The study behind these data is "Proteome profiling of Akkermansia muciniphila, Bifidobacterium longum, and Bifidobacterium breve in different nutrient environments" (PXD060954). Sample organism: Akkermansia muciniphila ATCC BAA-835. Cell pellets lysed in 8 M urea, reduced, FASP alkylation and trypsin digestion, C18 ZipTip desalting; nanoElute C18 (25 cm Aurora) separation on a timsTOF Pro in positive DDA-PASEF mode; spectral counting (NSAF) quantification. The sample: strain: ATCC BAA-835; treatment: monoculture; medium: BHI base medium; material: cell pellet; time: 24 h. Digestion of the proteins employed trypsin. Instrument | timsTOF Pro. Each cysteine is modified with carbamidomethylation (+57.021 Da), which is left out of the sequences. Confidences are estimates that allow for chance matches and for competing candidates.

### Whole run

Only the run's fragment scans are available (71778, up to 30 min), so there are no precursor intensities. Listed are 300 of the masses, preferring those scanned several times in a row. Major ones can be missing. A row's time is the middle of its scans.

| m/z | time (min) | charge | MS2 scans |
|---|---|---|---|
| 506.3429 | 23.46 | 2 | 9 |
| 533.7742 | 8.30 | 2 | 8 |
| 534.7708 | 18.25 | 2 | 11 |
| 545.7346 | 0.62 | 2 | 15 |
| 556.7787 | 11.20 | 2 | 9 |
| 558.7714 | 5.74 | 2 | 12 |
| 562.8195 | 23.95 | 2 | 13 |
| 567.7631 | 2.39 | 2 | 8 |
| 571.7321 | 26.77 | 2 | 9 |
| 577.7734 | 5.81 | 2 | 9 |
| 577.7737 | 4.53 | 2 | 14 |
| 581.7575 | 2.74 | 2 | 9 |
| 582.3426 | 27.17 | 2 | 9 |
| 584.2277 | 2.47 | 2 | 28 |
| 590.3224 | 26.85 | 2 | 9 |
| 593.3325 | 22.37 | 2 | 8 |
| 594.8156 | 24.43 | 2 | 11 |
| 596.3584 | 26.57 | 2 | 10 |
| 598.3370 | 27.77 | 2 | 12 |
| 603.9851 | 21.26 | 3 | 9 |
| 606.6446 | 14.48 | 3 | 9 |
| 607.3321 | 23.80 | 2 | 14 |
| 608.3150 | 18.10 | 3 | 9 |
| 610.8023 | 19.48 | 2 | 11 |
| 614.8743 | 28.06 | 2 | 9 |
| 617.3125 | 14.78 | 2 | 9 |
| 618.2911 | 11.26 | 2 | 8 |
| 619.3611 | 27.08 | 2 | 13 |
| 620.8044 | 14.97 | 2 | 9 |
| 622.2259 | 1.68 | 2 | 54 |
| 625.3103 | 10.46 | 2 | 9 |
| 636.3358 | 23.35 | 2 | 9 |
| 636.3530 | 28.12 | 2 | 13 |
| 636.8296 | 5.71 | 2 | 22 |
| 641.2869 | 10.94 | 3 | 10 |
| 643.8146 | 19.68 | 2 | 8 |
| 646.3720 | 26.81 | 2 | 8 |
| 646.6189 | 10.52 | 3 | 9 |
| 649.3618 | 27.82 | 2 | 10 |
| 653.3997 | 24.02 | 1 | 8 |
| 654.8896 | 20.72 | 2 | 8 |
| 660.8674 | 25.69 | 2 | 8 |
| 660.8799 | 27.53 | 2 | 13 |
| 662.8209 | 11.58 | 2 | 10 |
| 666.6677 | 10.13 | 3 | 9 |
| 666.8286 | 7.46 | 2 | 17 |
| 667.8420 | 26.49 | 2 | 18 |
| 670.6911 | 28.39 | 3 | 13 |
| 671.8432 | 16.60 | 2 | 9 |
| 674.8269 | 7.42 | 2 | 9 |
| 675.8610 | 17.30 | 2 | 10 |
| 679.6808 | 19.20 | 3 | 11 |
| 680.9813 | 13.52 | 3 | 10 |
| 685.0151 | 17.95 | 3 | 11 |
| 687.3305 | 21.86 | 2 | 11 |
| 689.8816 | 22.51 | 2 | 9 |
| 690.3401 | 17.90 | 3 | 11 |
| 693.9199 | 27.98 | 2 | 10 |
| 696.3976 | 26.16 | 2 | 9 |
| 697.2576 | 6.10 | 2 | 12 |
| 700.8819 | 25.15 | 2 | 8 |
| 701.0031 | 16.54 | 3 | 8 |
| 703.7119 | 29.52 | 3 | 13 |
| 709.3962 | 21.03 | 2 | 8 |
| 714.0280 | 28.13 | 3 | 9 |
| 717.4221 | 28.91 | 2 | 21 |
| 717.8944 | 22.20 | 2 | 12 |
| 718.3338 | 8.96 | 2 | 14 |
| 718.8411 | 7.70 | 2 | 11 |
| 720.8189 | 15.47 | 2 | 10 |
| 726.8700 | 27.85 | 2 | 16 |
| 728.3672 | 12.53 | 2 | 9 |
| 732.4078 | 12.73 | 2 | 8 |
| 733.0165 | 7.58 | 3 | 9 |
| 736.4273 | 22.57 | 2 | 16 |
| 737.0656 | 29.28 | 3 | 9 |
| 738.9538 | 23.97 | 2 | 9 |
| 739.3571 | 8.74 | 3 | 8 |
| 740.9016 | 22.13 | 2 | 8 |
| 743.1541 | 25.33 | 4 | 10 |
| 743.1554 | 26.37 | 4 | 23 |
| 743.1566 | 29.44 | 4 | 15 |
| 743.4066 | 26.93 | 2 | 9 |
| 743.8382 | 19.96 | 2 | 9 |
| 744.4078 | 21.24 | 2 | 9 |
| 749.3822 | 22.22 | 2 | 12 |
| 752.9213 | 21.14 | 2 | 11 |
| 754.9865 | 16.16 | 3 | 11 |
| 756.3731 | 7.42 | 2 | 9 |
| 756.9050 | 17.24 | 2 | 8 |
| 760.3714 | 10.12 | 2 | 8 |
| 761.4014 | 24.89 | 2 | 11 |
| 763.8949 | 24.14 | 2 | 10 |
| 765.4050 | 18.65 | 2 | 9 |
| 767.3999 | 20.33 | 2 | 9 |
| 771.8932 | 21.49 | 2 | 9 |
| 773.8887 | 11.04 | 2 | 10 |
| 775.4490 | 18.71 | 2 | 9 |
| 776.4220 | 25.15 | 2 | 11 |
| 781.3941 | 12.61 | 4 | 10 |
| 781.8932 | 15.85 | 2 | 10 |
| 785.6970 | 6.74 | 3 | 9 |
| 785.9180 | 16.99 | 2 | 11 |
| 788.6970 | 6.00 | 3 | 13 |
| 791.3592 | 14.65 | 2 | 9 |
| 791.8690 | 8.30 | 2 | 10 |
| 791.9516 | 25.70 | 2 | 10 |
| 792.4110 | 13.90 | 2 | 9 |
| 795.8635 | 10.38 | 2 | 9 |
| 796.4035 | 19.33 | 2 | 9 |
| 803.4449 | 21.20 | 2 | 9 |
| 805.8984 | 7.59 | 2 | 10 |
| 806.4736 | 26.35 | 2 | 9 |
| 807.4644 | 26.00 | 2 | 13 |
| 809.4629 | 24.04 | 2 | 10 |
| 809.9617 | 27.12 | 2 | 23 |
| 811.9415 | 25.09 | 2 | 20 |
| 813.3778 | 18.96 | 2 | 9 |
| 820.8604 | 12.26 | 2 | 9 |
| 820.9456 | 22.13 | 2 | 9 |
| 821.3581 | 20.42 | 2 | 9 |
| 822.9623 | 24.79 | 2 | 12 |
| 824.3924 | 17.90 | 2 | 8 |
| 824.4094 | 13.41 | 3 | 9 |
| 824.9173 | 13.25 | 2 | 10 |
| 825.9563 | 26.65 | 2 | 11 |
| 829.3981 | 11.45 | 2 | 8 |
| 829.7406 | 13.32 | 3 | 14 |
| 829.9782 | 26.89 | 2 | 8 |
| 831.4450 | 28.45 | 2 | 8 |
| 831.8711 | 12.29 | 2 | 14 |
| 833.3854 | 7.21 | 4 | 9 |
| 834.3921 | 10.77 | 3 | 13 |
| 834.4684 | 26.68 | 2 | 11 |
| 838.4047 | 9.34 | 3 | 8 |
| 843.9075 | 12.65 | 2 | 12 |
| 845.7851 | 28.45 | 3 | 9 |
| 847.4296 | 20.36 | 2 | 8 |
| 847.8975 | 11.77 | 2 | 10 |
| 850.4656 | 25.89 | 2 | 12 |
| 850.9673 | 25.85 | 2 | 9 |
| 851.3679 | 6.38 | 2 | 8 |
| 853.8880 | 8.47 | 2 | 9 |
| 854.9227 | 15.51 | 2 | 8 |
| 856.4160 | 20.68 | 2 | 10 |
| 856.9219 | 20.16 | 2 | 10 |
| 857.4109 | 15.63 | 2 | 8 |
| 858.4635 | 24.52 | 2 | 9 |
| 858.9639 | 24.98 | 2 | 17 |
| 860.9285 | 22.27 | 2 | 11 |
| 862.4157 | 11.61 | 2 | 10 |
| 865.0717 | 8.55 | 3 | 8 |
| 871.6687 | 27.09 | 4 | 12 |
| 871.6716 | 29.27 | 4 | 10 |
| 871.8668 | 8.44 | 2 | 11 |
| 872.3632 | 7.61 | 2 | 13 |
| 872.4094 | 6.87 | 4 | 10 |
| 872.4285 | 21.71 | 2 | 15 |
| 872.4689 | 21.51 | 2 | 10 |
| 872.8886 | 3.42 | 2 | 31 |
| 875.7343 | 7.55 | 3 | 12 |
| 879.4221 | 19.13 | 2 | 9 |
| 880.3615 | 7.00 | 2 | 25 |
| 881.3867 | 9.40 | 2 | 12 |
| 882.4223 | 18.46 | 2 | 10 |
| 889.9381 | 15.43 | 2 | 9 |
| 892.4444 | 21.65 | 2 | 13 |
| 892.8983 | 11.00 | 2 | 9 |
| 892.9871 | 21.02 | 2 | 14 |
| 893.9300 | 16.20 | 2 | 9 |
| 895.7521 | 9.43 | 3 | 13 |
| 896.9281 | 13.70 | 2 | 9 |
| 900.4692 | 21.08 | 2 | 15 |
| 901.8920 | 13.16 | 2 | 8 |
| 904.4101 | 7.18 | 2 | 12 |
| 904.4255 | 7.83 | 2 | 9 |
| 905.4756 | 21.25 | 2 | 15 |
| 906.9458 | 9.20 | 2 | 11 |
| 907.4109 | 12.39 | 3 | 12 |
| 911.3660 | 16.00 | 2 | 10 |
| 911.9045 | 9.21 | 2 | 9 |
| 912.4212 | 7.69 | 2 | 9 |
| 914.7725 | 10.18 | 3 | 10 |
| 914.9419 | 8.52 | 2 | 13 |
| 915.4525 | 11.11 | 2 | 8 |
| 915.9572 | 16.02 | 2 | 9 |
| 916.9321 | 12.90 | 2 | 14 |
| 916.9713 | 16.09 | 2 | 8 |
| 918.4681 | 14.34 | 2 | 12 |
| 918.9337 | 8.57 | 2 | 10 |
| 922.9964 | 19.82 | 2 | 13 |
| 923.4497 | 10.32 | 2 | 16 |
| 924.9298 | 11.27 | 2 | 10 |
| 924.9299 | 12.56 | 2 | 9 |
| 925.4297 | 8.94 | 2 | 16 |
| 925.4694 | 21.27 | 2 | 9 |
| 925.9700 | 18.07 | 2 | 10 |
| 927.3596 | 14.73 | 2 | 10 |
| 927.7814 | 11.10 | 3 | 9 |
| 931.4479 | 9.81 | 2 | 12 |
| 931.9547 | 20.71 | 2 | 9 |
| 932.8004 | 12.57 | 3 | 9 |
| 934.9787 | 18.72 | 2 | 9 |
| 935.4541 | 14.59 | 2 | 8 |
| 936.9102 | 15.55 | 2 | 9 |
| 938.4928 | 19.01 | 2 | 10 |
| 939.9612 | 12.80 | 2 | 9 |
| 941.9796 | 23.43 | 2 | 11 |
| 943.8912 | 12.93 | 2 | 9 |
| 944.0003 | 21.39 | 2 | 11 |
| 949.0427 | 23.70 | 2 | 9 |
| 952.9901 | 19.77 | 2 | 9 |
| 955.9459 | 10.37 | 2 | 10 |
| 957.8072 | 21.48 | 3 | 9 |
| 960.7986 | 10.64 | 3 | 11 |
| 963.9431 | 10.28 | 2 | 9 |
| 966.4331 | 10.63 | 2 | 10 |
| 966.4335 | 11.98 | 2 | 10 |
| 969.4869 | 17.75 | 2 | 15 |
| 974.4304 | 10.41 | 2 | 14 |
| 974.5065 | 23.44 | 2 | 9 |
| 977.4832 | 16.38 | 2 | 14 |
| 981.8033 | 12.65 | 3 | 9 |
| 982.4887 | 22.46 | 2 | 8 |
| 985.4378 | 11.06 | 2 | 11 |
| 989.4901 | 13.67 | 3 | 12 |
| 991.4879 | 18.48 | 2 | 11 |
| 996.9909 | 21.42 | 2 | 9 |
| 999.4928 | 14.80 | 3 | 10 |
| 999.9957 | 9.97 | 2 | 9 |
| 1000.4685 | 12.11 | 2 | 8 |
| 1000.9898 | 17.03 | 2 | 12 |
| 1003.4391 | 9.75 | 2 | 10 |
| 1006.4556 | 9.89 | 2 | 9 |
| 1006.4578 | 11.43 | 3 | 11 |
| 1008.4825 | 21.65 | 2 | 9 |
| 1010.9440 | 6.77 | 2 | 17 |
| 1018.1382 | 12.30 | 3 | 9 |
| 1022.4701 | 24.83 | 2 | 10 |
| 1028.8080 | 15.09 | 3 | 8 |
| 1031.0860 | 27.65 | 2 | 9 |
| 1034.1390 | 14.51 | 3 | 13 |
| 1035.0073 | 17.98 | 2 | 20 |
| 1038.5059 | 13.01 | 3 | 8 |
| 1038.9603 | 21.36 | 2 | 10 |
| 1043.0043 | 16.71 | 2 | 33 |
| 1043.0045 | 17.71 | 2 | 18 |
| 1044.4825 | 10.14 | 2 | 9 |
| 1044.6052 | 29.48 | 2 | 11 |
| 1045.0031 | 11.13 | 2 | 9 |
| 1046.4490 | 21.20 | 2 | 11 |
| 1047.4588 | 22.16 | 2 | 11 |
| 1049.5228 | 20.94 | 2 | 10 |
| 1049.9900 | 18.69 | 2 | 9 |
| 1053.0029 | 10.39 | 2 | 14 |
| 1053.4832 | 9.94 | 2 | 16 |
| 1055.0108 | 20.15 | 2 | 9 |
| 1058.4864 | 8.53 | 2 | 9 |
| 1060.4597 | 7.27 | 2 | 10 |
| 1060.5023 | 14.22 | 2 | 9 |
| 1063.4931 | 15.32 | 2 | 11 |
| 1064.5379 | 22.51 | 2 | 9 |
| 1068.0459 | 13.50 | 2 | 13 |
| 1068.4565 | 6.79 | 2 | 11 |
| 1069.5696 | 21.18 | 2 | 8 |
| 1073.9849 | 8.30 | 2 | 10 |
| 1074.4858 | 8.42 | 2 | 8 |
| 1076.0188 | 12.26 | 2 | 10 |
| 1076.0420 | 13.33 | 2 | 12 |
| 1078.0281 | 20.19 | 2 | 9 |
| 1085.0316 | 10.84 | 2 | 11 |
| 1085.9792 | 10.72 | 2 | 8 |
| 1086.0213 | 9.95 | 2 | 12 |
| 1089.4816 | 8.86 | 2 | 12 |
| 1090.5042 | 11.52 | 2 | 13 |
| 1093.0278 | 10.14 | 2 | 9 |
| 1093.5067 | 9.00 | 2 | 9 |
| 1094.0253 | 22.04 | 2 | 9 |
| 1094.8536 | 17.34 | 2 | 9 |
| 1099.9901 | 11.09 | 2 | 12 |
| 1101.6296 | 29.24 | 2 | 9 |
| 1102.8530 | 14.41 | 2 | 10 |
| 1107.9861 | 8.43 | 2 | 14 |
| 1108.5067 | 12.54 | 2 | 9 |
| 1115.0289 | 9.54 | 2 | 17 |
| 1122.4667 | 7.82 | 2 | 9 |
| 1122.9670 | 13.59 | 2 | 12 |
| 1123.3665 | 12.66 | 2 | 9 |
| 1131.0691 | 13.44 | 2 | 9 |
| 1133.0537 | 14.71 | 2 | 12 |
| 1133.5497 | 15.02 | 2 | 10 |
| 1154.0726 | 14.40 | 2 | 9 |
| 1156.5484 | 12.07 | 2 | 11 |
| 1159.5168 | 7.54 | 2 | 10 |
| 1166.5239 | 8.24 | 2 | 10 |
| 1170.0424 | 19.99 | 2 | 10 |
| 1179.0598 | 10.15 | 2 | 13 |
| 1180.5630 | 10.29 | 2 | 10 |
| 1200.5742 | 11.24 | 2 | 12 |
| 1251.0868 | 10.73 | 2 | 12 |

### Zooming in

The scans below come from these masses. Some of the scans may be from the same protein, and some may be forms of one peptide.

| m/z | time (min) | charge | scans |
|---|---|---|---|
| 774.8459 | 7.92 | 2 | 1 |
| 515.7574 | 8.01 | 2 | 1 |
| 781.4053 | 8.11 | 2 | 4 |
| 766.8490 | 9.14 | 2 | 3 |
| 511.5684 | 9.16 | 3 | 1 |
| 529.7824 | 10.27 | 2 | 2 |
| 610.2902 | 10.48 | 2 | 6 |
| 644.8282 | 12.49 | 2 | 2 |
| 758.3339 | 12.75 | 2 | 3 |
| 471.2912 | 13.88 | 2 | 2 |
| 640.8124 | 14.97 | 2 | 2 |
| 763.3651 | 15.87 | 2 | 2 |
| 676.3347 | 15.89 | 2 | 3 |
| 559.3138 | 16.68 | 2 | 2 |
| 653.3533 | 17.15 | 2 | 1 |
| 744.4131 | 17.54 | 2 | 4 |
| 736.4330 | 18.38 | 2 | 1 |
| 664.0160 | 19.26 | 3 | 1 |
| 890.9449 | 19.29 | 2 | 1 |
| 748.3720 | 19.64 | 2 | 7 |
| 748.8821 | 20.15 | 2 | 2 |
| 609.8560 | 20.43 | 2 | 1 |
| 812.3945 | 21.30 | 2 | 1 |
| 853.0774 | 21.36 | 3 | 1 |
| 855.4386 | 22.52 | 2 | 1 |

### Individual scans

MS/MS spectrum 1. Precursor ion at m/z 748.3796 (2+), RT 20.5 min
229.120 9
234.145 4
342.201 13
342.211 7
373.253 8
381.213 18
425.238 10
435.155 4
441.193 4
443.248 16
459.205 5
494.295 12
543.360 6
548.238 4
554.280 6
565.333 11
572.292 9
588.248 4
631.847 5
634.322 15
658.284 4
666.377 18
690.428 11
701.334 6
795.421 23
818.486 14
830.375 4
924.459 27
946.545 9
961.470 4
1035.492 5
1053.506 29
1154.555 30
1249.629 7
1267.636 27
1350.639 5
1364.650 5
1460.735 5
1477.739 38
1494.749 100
ID: IDLTEEETALFSK (high, 99%)
Protein: Aspartyl/glutamyl-tRNA(Asn/Gln) amidotransferase subunit C (gatC, B2UMP5)
Peak identities: 1154.555 = y10, 1053.506 = y9, 924.459 = y8, 1267.636 = y11, 795.421 = y7, 381.213 = y3, 666.377 = y6, 443.248 = b4, 634.322 = y11^2, 342.201 = b3, 494.295 = y4, 565.333 = y5, 425.238 = b4-H2O, 572.292 = b5, 229.120 = b2, 1249.629 = y11-H2O, 554.280 = b5-H2O, 701.334 = b6, 1364.650 = y12-H2O, 1035.492 = y9-H2O, 459.205 = int(DLTE), 830.375 = b7, 234.145 = y2
Probably co-isolated: TMSDLQQFAVVVR (2+, m/z 747.39): 373.253 = y3, 435.155 = b4, 543.360 = y5, 548.238 = b5, 690.428 = y6, 818.486 = y7, 946.545 = y8

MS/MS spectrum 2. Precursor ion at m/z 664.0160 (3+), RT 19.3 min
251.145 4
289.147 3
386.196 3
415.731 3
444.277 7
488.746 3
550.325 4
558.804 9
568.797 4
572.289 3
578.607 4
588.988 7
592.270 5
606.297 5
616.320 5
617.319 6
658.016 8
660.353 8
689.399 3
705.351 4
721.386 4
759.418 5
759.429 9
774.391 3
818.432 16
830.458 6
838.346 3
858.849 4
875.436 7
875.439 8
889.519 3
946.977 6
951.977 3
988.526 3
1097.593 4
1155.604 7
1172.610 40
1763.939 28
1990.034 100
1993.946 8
ID: EHLPDLLPSSAAVESPSLK (fairly high, 90%)
Protein: Uncharacterized protein (Amuc_0715, B2UQ17)
Peak identities: 1990.034 = precursor, 1172.610 = y12, 818.432 = b7, 759.429 = y7, 660.353 = y6, 658.016 = precursor-H2O^3, 1155.604 = y12-NH3, 444.277 = y4, 830.458 = y8, 616.320 = b12^2, 592.270 = b5, 705.351 = b6, 988.526 = y10, 415.731 = y8^2

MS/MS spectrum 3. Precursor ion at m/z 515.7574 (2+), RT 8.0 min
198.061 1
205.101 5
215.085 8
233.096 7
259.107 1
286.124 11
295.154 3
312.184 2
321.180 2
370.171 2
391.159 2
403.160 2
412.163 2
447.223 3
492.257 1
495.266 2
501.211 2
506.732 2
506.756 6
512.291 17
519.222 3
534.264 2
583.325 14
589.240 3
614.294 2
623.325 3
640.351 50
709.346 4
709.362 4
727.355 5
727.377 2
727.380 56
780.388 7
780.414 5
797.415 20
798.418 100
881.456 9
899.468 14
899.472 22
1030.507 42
ID: MTASGALSHR (high, 99%)
Protein: 1,4-dihydroxy-2-naphthoate octaprenyltransferase (menA, B2UL43)
Peak identities: 798.418 = y8, 727.380 = y7, 640.351 = y6, 1030.507 = precursor, 512.291 = y4, 583.325 = y5, 899.468 = y9, 286.124 = b3-H2O, 881.456 = y9-H2O, 215.085 = b2-H2O, 233.096 = b2, 506.756 = precursor-H2O^2, 780.414 = y8-H2O, 205.101 = a2, 709.362 = y7-H2O, 519.222 = b6, 623.325 = y6-NH3, 295.154 = y2-NH3, 501.211 = b6-H2O, 495.266 = y4-NH3, 391.159 = b4, 614.294 = b7-H2O

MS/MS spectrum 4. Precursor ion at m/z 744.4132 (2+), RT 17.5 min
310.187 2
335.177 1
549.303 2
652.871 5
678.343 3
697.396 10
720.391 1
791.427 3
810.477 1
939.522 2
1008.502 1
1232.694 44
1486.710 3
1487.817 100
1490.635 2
ID: PSAPPVELPSPAVAR (fairly high, 90%)
Protein: Uncharacterized protein (Amuc_0715, B2UQ17)
Peak identities: 1487.817 = precursor, 1232.694 = y12, 697.396 = y7, 791.427 = b8, 678.343 = b7, 939.522 = y9, 549.303 = b6, 810.477 = y8

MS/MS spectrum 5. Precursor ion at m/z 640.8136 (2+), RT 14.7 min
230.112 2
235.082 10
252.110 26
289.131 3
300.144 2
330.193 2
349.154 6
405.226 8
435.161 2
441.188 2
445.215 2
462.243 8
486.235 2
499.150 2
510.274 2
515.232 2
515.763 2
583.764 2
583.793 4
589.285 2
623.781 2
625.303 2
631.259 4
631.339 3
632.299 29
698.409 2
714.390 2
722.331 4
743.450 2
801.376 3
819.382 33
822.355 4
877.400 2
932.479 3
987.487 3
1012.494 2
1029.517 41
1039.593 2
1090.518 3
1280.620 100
ID: NHPLPAMDVMR (high, 99%)
Protein: Aspartyl/glutamyl-tRNA(Asn/Gln) amidotransferase subunit C (gatC, B2UMP5)
Peak identities: 1280.620 = precursor, 1029.517 = y9, 819.382 = y7, 632.299 = precursor-NH3^2, 252.110 = b2, 235.082 = b2-NH3, 462.243 = b4, 405.226 = y3, 722.331 = y6, 583.793 = y10^2, 801.376 = y7-H2O, 289.131 = y2-NH3, 445.215 = b4-NH3, 1012.494 = y9-NH3, 510.274 = int(PLPAM), 625.303 = int(PLPAMD)

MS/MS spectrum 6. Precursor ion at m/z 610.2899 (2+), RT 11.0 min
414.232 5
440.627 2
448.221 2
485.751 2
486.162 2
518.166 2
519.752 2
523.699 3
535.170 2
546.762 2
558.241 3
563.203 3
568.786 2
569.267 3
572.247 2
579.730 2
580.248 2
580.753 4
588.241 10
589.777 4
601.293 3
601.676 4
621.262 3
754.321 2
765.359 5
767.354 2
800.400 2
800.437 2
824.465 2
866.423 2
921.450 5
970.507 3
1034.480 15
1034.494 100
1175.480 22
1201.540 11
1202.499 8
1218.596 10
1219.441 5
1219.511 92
ID: unidentified

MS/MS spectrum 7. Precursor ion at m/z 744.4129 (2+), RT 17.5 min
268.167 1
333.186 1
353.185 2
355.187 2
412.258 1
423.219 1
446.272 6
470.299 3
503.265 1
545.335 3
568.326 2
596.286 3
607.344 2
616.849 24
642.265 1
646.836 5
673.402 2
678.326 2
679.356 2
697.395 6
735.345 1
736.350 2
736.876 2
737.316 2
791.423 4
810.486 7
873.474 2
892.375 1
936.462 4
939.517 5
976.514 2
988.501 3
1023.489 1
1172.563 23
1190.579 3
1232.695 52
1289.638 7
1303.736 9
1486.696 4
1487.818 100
Same precursor as scan 4 and at about the same time. The peaks in common include scan 4's b8, y7, y8, y9 and y12.
ID: PSAPPVELPSPAVAR (fairly high, 90%)
Protein: Uncharacterized protein (Amuc_0715, B2UQ17)
Peak identities: 1487.818 = precursor, 1232.695 = y12, 616.849 = y12^2, 1303.736 = y13, 810.486 = y8, 697.395 = y7, 939.517 = y9, 791.423 = b8, 568.326 = y11^2, 353.185 = b4, 268.167 = int(PAV)

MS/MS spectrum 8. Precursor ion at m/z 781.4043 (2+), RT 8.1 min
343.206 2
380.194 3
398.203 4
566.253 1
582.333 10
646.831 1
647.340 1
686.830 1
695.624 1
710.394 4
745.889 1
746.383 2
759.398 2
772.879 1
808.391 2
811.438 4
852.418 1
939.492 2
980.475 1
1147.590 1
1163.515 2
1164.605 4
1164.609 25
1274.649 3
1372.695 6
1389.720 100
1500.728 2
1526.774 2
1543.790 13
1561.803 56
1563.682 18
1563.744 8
ID: ATPQPQQTQPAAPAR (high, 99%)
Protein: Uncharacterized protein (Amuc_0715, B2UQ17)
Peak identities: 1389.720 = y13, 1561.803 = precursor, 1164.609 = y11, 582.333 = y6, 1372.695 = y13-NH3, 811.438 = y8, 710.394 = y7, 398.203 = b4, 380.194 = b4-H2O, 1274.649 = y12-H2O, 939.492 = y9, 343.206 = y3, 980.475 = b9, 852.418 = b8, 1147.590 = y11-NH3, 745.889 = y14^2, 646.831 = y12^2

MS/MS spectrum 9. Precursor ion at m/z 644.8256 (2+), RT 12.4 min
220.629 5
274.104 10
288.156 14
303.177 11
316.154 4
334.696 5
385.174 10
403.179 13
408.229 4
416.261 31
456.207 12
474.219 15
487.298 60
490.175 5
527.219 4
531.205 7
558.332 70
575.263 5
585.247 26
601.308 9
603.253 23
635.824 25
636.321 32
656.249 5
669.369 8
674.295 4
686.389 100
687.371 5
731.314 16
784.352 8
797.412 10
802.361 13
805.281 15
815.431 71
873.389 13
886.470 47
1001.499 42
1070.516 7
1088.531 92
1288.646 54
ID: SLSDAEQAALQR (high, 99%)
Protein: Uncharacterized protein (Amuc_0715, B2UQ17)
Peak identities: 686.389 = y6, 1088.531 = y10, 815.431 = y7, 558.332 = y5, 487.298 = y4, 1288.646 = precursor, 886.470 = y8, 1001.499 = y9, 636.321 = precursor-NH3^2, 416.261 = y3, 585.247 = b6-H2O, 635.824 = precursor-H2O^2, 603.253 = b6, 731.314 = b7, 474.219 = b5, 288.156 = b3, 802.361 = b8, 403.179 = b4, 873.389 = b9, 456.207 = b5-H2O, 303.177 = y2, 797.412 = y7-H2O, 385.174 = b4-H2O, 274.104 = int(SDA), 601.308 = y11^2, 784.352 = b8-H2O, 669.369 = y6-NH3, 1070.516 = y10-H2O, 575.263 = a6

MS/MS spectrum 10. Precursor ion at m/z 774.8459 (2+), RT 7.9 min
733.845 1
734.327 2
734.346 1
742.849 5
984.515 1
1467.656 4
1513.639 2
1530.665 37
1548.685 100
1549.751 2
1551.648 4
ID: QM[Oxidation]CEHAQLSSSVR (low, 60%)
Protein: Transcriptional regulator MraZ (mraZ, B2UPK9), if the peptide is right
Peak identities: 1548.685 = precursor, 742.849 = precursor-CH4SO^2, 984.515 = y9

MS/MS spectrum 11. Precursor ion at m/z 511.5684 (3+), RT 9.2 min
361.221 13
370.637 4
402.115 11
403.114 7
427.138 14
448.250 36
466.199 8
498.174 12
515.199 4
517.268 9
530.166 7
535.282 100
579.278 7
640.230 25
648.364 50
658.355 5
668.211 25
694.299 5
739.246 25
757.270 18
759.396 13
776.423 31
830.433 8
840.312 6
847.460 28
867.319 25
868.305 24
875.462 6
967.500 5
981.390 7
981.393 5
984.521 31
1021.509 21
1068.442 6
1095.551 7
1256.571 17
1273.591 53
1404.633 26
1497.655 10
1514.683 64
ID: QMCEHAQLSSSVR (high, 99%)
Protein: Transcriptional regulator MraZ (mraZ, B2UPK9)
Peak identities: 535.282 = y5, 1273.591 = y11, 648.364 = y6, 448.250 = y4, 984.521 = y9, 776.423 = y7, 847.460 = y8, 1404.633 = y12, 867.319 = b7-H2O, 868.305 = b7-NH3, 757.270 = b6, 1256.571 = y11-NH3, 427.138 = int(CEH), 759.396 = y7-NH3, 361.221 = y3, 498.174 = int(CEHA), 517.268 = y5-H2O, 830.433 = y8-NH3, 403.114 = b3-NH3, 1095.551 = y10-H2O, 694.299 = y12-NH3^2, 981.393 = b8-NH3, 967.500 = y9-NH3

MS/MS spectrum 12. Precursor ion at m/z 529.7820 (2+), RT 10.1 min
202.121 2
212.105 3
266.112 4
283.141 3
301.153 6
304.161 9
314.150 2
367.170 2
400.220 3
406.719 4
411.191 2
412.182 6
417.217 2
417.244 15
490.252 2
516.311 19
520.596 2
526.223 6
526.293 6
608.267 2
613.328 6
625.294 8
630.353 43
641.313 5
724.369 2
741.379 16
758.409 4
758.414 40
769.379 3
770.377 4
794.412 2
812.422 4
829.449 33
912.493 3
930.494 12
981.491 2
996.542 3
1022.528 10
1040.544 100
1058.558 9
ID: QTAQNVLER (high, 99%)
Protein: Uncharacterized protein (Amuc_0715, B2UQ17)
Peak identities: 630.353 = y5, 758.414 = y6, 829.449 = y7, 516.311 = y4, 741.379 = y6-NH3, 417.244 = y3, 930.494 = y8, 304.161 = y2, 1058.558 = precursor, 625.294 = b6-NH3, 412.182 = b4-NH3, 301.153 = b3, 613.328 = y5-NH3, 526.223 = b5-NH3, 406.719 = y7-NH3^2, 812.422 = y7-NH3, 912.493 = y8-H2O, 283.141 = b3-H2O, 400.220 = y3-NH3, 212.105 = b2-H2O, 202.121 = a2, 411.191 = b4-H2O

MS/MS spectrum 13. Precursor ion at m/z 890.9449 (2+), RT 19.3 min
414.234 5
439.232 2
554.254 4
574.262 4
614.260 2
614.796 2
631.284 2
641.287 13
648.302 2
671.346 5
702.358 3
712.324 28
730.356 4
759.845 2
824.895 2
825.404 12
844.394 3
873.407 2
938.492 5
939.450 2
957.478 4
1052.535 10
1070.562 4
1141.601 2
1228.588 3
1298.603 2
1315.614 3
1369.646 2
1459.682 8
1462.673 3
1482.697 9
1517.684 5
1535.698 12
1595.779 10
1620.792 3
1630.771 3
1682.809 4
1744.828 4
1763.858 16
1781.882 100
ID: RENASISDINQSYGIL selected as M+1 (fairly high, 90%)
Protein: Transcriptional regulator MraZ (mraZ, B2UPK9)
Peak identities: 1535.698 = b14, 671.346 = b6, 1517.684 = b14-H2O, 1228.588 = b11, 1315.614 = b12, 1630.771 = b15-H2O, 1298.603 = b12-NH3, 824.895 = b15^2, 759.845 = b14-NH3^2, 873.407 = b8, 614.796 = b11^2

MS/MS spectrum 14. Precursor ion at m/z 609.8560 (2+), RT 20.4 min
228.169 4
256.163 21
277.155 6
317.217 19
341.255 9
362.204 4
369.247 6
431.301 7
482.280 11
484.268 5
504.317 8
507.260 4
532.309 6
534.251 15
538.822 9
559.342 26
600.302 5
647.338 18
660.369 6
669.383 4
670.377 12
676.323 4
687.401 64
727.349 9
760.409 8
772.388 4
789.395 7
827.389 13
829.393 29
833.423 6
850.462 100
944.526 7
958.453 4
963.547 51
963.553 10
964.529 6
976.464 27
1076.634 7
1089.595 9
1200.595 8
ID: AAILYQEILGK (high, 99%)
Protein: Uncharacterized protein (Amuc_0715, B2UQ17)
Peak identities: 850.462 = y7, 687.401 = y6, 559.342 = y5, 256.163 = b3, 317.217 = y3, 534.251 = int(LYQE), 670.377 = y6-NH3, 482.280 = y8^2, 963.553 = y8, 341.255 = a4, 538.822 = y9^2, 504.317 = a5, 1076.634 = y9, 660.369 = b6, 277.155 = int(LY), 532.309 = b5, 369.247 = b4, 772.388 = b7-NH3, 228.169 = a3, 669.383 = y6-H2O

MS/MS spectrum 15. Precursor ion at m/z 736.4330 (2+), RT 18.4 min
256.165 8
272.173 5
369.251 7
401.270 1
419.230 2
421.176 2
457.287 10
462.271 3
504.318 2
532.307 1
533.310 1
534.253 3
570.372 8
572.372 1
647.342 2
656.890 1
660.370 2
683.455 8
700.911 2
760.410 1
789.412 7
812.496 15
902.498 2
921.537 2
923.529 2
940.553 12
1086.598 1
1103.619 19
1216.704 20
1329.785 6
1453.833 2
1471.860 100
Against scan 14, this peptide measures about 253.15 Da heavier. The peaks in common include that scan's b3, b4, b5 and b6. Shifted by that mass: that scan's y3 to 570.372 (y5 here), y5 to 812.496 (y7 here), y6 to 940.553 (y8 here), y7 to 1103.619 (y9 here), y8 to 1216.704 (y10 here).
ID: AAILYQEILGKPR (high, 99%)
Protein: Uncharacterized protein (Amuc_0715, B2UQ17)
Peak identities: 1471.860 = precursor, 1216.704 = y10, 1103.619 = y9, 812.496 = y7, 940.553 = y8, 457.287 = y4, 570.372 = y5, 256.165 = b3, 683.455 = y6, 369.251 = b4, 789.412 = b7, 1329.785 = y11, 272.173 = y2, 462.271 = y8-NH3^2, 534.253 = int(LYQE), 923.529 = y8-NH3, 660.370 = b6, 504.318 = a5, 902.498 = b8, 700.911 = y12^2, 532.307 = b5, 1086.598 = y9-NH3, 656.890 = y11-NH3^2

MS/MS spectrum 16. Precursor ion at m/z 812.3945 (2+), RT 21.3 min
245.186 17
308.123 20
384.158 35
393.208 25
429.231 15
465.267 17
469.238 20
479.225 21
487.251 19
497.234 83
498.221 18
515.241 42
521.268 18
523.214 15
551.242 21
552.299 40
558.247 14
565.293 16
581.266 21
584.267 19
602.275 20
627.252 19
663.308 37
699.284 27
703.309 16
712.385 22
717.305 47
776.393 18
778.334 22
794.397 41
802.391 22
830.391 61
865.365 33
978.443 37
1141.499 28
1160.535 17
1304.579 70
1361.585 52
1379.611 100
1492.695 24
ID: ENASISDINQSYGIL (high, 99%)
Protein: Transcriptional regulator MraZ (mraZ, B2UPK9)
Peak identities: 1379.611 = b13, 497.234 = b5-H2O, 1304.579 = b12-H2O, 830.391 = b8, 1361.585 = b13-H2O, 717.305 = b7, 515.241 = b5, 794.397 = y7, 552.299 = y5, 384.158 = b4-H2O, 1141.499 = b11-H2O, 699.284 = b7-H2O, 1492.695 = b14, 802.391 = a8, 308.123 = int(SYG), 602.275 = b6, 487.251 = a5, 584.267 = b6-H2O, 776.393 = y7-H2O, 498.221 = b5-NH3, 465.267 = y4, 245.186 = y2, 429.231 = int(ISDI)

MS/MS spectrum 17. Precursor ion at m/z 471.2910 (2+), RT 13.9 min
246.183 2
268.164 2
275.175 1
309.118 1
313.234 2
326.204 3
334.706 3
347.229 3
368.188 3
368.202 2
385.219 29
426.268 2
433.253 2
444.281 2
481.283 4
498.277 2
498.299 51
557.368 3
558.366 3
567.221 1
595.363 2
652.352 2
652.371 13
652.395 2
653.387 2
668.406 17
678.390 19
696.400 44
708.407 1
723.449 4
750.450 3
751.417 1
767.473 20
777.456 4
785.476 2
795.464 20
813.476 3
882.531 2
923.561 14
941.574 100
ID: RLDLPTVK (high, 99%)
Protein: Transcriptional regulator MraZ (mraZ, B2UPK9)
Peak identities: 941.574 = precursor, 498.299 = b4, 696.400 = b6, 385.219 = b3, 767.473 = y7-H2O, 795.464 = b7, 678.390 = b6-H2O, 668.406 = a6, 777.456 = b7-H2O, 481.283 = b4-NH3, 557.368 = y5, 368.188 = b3-NH3, 347.229 = y3, 785.476 = y7, 444.281 = y4, 426.268 = y4-H2O, 595.363 = b5, 246.183 = y2

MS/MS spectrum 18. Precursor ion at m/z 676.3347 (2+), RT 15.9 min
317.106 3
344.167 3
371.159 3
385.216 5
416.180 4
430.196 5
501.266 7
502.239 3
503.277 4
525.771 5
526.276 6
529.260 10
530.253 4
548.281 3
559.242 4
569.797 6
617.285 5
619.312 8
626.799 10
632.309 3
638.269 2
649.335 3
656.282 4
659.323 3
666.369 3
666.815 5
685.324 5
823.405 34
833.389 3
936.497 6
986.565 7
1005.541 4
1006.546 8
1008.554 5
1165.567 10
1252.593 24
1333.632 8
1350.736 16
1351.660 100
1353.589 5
ID: VSDNLFGAYTHK (high, 99%)
Protein: Transcriptional regulator MraZ (mraZ, B2UPK9)
Peak identities: 1351.660 = precursor, 823.405 = y7, 1252.593 = y11, 1165.567 = y10, 529.260 = b5, 626.799 = y11^2, 619.312 = y5, 501.266 = a5, 936.497 = y8, 385.216 = y3, 525.771 = y9^2, 416.180 = b4, 317.106 = int(SDN), 659.323 = y6-NH3, 548.281 = y4

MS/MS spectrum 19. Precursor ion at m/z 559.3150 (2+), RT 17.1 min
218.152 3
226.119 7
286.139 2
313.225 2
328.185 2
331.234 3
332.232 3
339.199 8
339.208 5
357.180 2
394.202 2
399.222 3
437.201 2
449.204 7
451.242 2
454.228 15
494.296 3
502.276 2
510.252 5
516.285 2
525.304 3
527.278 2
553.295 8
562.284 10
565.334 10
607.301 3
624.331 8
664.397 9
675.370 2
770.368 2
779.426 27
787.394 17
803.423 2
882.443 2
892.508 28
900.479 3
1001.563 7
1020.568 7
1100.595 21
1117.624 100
ID: PQIDVAYIAK (high, 99%)
Protein: Aspartyl/glutamyl-tRNA(Asn/Gln) amidotransferase subunit C (gatC, B2UMP5)
Peak identities: 1117.624 = precursor, 892.508 = y8, 779.426 = y7, 787.394 = b7, 454.228 = b4, 565.334 = y5, 664.397 = y6, 624.331 = b6, 339.199 = b3, 553.295 = b5, 226.119 = b2, 1020.568 = y9, 449.204 = int(DVAY), 607.301 = b6-NH3, 399.222 = int(IDVA), 525.304 = a5, 900.479 = b8, 494.296 = y4, 218.152 = y2, 331.234 = y3, 437.201 = b4-NH3, 328.185 = int(IDV), 286.139 = int(DVA), 502.276 = y9-NH3^2, 313.225 = y3-H2O, 770.368 = b7-NH3

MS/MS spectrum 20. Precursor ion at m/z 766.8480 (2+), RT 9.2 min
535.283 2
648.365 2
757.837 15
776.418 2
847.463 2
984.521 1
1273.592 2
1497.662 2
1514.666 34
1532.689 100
The same neutral mass as scan 11, at another charge and at about the same time. Recurring here: scan 11's y5, y6, y7, y8, y9 and y11.
ID: QMCEHAQLSSSVR (high, 99%)
Protein: Transcriptional regulator MraZ (mraZ, B2UPK9)
Peak identities: 1532.689 = precursor, 757.837 = precursor-H2O^2, 847.463 = y8, 1273.592 = y11, 776.418 = y7, 648.365 = y6, 535.283 = y5, 984.521 = y9

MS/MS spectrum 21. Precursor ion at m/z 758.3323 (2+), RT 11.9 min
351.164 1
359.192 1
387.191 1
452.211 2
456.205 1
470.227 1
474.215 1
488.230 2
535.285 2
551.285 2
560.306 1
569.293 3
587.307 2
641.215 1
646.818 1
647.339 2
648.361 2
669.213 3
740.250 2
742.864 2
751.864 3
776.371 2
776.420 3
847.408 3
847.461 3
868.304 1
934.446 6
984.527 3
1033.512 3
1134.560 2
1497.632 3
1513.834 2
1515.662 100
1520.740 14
Compared with scan 20, the neutral mass is about 17.03 Da lighter. The peaks in common include scan 20's y5, y6, y7, y8 and y9.
ID: [Gln->pyro-Glu]-QMCEHAQLSSSVR (fairly high, 90%)
Protein: Transcriptional regulator MraZ (mraZ, B2UPK9)
Peak identities: 1515.662 = precursor, 847.461 = y8, 669.213 = b5, 984.527 = y9, 776.420 = y7, 535.285 = y5, 648.361 = y6, 740.250 = b6, 641.215 = a5, 868.304 = b7

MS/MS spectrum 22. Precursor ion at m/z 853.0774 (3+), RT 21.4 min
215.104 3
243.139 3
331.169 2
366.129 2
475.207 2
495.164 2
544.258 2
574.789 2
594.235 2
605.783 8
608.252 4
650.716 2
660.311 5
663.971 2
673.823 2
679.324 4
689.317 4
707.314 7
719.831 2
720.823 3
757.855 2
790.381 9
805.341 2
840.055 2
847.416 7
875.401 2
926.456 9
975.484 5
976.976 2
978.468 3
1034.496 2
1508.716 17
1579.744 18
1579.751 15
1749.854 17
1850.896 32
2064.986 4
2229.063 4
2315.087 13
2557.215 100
ID: LESYDVTGIAPMNHPLPAMDVMR (fairly high, 90%)
Protein: Aspartyl/glutamyl-tRNA(Asn/Gln) amidotransferase subunit C (gatC, B2UMP5)
Peak identities: 2557.215 = precursor, 1850.896 = y17, 1749.854 = y16, 1508.716 = y13, 1579.751 = y14, 2315.087 = y21, 790.381 = y14^2, 707.314 = b6, 847.416 = precursor-NH3^3, 975.484 = y18^2, 689.317 = b6-H2O, 608.252 = b5, 679.324 = a6, 2064.986 = y19, 978.468 = b9, 366.129 = int(SYD), 574.789 = y10-H2O^2

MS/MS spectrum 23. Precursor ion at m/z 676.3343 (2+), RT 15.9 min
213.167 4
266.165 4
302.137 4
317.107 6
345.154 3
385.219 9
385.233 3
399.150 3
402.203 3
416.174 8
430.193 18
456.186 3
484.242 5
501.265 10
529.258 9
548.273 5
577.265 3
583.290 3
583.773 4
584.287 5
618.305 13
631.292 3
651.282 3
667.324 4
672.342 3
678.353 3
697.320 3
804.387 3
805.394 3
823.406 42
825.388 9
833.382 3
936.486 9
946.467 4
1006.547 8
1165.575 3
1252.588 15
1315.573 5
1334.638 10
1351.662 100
The same precursor as scan 18 and at about the same time. Shared peaks include scan 18's b4, b5, y3, y4, y7, y8, y10 and y11.
ID: VSDNLFGAYTHK (high, 99%)
Protein: Transcriptional regulator MraZ (mraZ, B2UPK9)
Peak identities: 1351.662 = precursor, 823.406 = y7, 430.193 = int(SDNL), 1252.588 = y11, 501.265 = a5, 529.258 = b5, 936.486 = y8, 385.219 = y3, 416.174 = b4, 317.107 = int(SDN), 548.273 = y4, 667.324 = precursor-H2O^2, 302.137 = b3, 399.150 = b4-NH3, 805.394 = y7-H2O, 583.290 = y10^2, 804.387 = b8, 1165.575 = y10

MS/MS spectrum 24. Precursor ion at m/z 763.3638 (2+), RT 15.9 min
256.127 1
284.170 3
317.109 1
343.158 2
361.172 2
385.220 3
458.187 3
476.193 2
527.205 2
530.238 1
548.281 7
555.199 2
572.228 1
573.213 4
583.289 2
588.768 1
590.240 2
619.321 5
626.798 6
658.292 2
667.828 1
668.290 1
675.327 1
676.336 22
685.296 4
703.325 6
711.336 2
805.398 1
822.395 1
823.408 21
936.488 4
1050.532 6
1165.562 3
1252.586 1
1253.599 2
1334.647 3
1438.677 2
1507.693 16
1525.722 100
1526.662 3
Relative to scan 18, this peptide measures about 174.06 Da heavier. The peaks in common include scan 18's y3, y4, y5, y7, y8, y10, y11 and y11^2. Shifted by that mass: scan 18's b4 to 590.240 (b6 here), b5 to 703.325 (b7 here).
ID: SSVSDNLFGAYTHK (high, 99%)
Protein: Transcriptional regulator MraZ (mraZ, B2UPK9)
Peak identities: 1525.722 = precursor, 676.336 = y6, 823.408 = y7, 548.281 = y4, 1050.532 = y9, 703.325 = b7, 626.798 = y11^2, 619.321 = y5, 573.213 = b6-NH3, 936.488 = y8, 1165.562 = y10, 1334.647 = y12-NH3, 458.187 = b5-H2O, 385.220 = y3, 284.170 = y2, 590.240 = b6, 1438.677 = y13, 361.172 = b4, 476.193 = b5, 343.158 = b4-H2O, 583.289 = y10^2, 711.336 = y13-NH3^2, 1253.599 = y11 iso1, 805.398 = y7-H2O, 667.828 = y12-NH3^2, 572.228 = b6-H2O, 256.127 = b3-H2O, 1252.586 = y11, 675.327 = a7, 317.109 = int(SDN)

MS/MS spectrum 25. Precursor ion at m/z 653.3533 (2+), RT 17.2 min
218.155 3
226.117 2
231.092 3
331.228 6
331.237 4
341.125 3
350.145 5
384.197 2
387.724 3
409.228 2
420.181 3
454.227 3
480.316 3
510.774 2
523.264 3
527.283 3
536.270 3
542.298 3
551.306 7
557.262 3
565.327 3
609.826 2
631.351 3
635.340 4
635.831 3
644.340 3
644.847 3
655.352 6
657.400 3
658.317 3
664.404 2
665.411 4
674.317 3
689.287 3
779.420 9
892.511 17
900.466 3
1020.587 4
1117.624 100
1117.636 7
Compared with scan 19, the neutral mass is about 188.08 Da heavier. The peaks in common include that scan's y3, y5, y6, y7, y8 and y9. Moved by the same mass: scan 19's b3 to 527.283 (b5 here).
ID: STPQIDVAYIAK (high, 99%)
Protein: Aspartyl/glutamyl-tRNA(Asn/Gln) amidotransferase subunit C (gatC, B2UMP5)
Peak identities: 1117.624 = y10, 892.511 = y8, 779.420 = y7, 331.237 = y3, 1020.587 = y9, 527.283 = b5, 644.847 = precursor-NH3^2, 644.340 = precursor-H2O^2, 454.227 = int(PQID), 565.327 = y5, 226.117 = int(PQ), 664.404 = y6

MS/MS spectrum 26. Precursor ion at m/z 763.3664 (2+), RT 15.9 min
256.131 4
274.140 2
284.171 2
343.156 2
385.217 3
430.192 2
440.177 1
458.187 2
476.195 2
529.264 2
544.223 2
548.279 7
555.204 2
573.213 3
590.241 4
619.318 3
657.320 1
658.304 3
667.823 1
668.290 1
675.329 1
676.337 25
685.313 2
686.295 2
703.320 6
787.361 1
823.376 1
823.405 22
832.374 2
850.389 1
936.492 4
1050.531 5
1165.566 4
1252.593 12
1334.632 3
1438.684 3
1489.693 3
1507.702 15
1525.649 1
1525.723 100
Same precursor as scan 24 and at about the same time. Shared peaks include that scan's y5, y6, y7, y8, y9, y10, y11 and y13.
ID: SSVSDNLFGAYTHK (high, 99%)
Protein: Transcriptional regulator MraZ (mraZ, B2UPK9)
Peak identities: 1525.723 = precursor, 676.337 = y6, 823.405 = y7, 1252.593 = y11, 548.279 = y4, 703.320 = b7, 1050.531 = y9, 936.492 = y8, 1165.566 = y10, 590.241 = b6, 256.131 = b3-H2O, 619.318 = y5, 573.213 = b6-NH3, 1334.632 = y12-NH3, 385.217 = y3, 1438.684 = y13, 686.295 = b7-NH3, 343.156 = b4-H2O, 284.171 = y2, 476.195 = b5, 458.187 = b5-H2O, 685.313 = b7-H2O, 832.374 = b8-H2O, 430.192 = int(SDNL), 274.140 = b3, 675.329 = a7, 667.823 = y12-NH3^2, 850.389 = b8

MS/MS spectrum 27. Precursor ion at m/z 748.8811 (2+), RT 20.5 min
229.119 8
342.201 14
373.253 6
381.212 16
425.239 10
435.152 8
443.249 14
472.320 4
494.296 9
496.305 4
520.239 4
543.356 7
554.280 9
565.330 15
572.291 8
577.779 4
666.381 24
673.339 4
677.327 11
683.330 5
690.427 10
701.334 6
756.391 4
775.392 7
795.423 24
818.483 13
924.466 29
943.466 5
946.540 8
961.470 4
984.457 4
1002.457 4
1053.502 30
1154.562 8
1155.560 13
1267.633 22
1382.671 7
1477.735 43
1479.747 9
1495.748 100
ID: IDLTEEETALFSK selected as M+1 (high, 99%)
Protein: Aspartyl/glutamyl-tRNA(Asn/Gln) amidotransferase subunit C (gatC, B2UMP5)
Peak identities: 1495.748 = precursor, 1053.502 = y9, 924.466 = y8, 795.423 = y7, 666.381 = y6, 1267.633 = y11, 381.212 = y3, 565.330 = y5, 342.201 = b3, 443.249 = b4, 1155.560 = y10 iso1, 425.239 = b4-H2O, 554.280 = b5-H2O, 494.296 = y4, 1154.562 = y10, 572.291 = b5, 229.119 = b2, 1382.671 = y12, 701.334 = b6, 683.330 = b6-H2O, 673.339 = a6, 984.457 = b9-H2O, 1002.457 = b9, 577.779 = y10^2

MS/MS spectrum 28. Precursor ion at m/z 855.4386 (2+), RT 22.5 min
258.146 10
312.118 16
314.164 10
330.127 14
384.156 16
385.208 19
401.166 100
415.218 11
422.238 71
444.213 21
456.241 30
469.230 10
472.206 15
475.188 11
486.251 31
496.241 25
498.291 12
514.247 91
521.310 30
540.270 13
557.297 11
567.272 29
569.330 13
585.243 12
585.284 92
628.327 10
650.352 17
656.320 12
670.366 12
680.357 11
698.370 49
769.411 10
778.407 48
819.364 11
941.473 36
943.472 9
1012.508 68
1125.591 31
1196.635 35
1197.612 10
ID: EAEAIAIAYQEVFQK (high, 99%)
Protein: Uncharacterized protein (Amuc_0668, B2UPX0)
Peak identities: 401.166 = b4, 585.284 = b6, 514.247 = b5, 422.238 = y3, 1012.508 = y8, 698.370 = b7, 778.407 = y6, 941.473 = y7, 1196.635 = y10, 1125.591 = y9, 521.310 = y4, 567.272 = b6-H2O, 496.241 = b5-H2O, 385.208 = int(AEAI), 650.352 = y5, 312.118 = b3-H2O, 330.127 = b3, 680.357 = b7-H2O, 769.411 = b8, 258.146 = y2-NH3

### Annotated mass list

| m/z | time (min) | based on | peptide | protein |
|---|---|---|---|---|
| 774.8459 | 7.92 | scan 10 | QM[Oxidation]CEHAQLSSSVR (uncertain) | mraZ, if the peptide is right |
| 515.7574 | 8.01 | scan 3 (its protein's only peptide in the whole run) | MTASGALSHR | menA (rests on one peptide) |
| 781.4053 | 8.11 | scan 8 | ATPQPQQTQPAAPAR | Uncharacterized protein (B2UQ17) |
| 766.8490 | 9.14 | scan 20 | QMCEHAQLSSSVR | mraZ |
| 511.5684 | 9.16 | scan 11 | QMCEHAQLSSSVR | mraZ |
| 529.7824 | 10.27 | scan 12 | QTAQNVLER | Uncharacterized protein (B2UQ17) |
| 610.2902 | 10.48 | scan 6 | unassigned | - |
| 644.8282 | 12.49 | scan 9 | SLSDAEQAALQR | Uncharacterized protein (B2UQ17) |
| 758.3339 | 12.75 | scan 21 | [Gln->pyro-Glu]-QMCEHAQLSSSVR | mraZ |
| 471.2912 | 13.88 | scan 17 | RLDLPTVK | mraZ |
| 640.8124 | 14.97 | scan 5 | NHPLPAMDVMR | gatC |
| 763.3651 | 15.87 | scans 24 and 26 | SSVSDNLFGAYTHK | mraZ |
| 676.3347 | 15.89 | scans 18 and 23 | VSDNLFGAYTHK | mraZ |
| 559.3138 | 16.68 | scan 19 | PQIDVAYIAK | gatC |
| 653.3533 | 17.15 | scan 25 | STPQIDVAYIAK | gatC |
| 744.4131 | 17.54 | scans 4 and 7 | PSAPPVELPSPAVAR | Uncharacterized protein (B2UQ17) |
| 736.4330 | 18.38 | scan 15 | AAILYQEILGKPR | Uncharacterized protein (B2UQ17) |
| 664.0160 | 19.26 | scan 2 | EHLPDLLPSSAAVESPSLK | Uncharacterized protein (B2UQ17) |
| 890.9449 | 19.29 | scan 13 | RENASISDINQSYGIL selected as M+1 | mraZ |
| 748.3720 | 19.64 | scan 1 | IDLTEEETALFSK | gatC |
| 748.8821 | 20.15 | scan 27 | IDLTEEETALFSK selected as M+1 | gatC |
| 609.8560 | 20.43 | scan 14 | AAILYQEILGK | Uncharacterized protein (B2UQ17) |
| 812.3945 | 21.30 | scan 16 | ENASISDINQSYGIL | mraZ |
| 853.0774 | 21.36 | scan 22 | LESYDVTGIAPMNHPLPAMDVMR | gatC |
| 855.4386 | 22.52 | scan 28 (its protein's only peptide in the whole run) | EAEAIAIAYQEVFQK | Uncharacterized protein (B2UPX0) (rests on one peptide) |

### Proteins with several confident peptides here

- Scans 1, 5, 19, 22, 25 and 27: 5 peptides of Aspartyl/glutamyl-tRNA(Asn/Gln) amidotransferase subunit C (gatC, B2UMP5). These scans cover residues 2-13, 17-29 and 41-63 of its 97 residues.
- Scans 2, 4, 7, 8, 9, 12, 14 and 15: 7 peptides of Uncharacterized protein (Amuc_0715, B2UQ17). These scans cover residues 70-84, 88-102, 121-129, 143-154, 162-180 and 191-203 of its 213 residues.
- Scans 11, 13, 16, 17, 18, 20, 21, 23, 24 and 26: 6 peptides of Transcriptional regulator MraZ (mraZ, B2UPK9). These scans cover residues 2-15, 43-50, 102-114 and 136-151 of its 151 residues. Scan 10 may belong here too.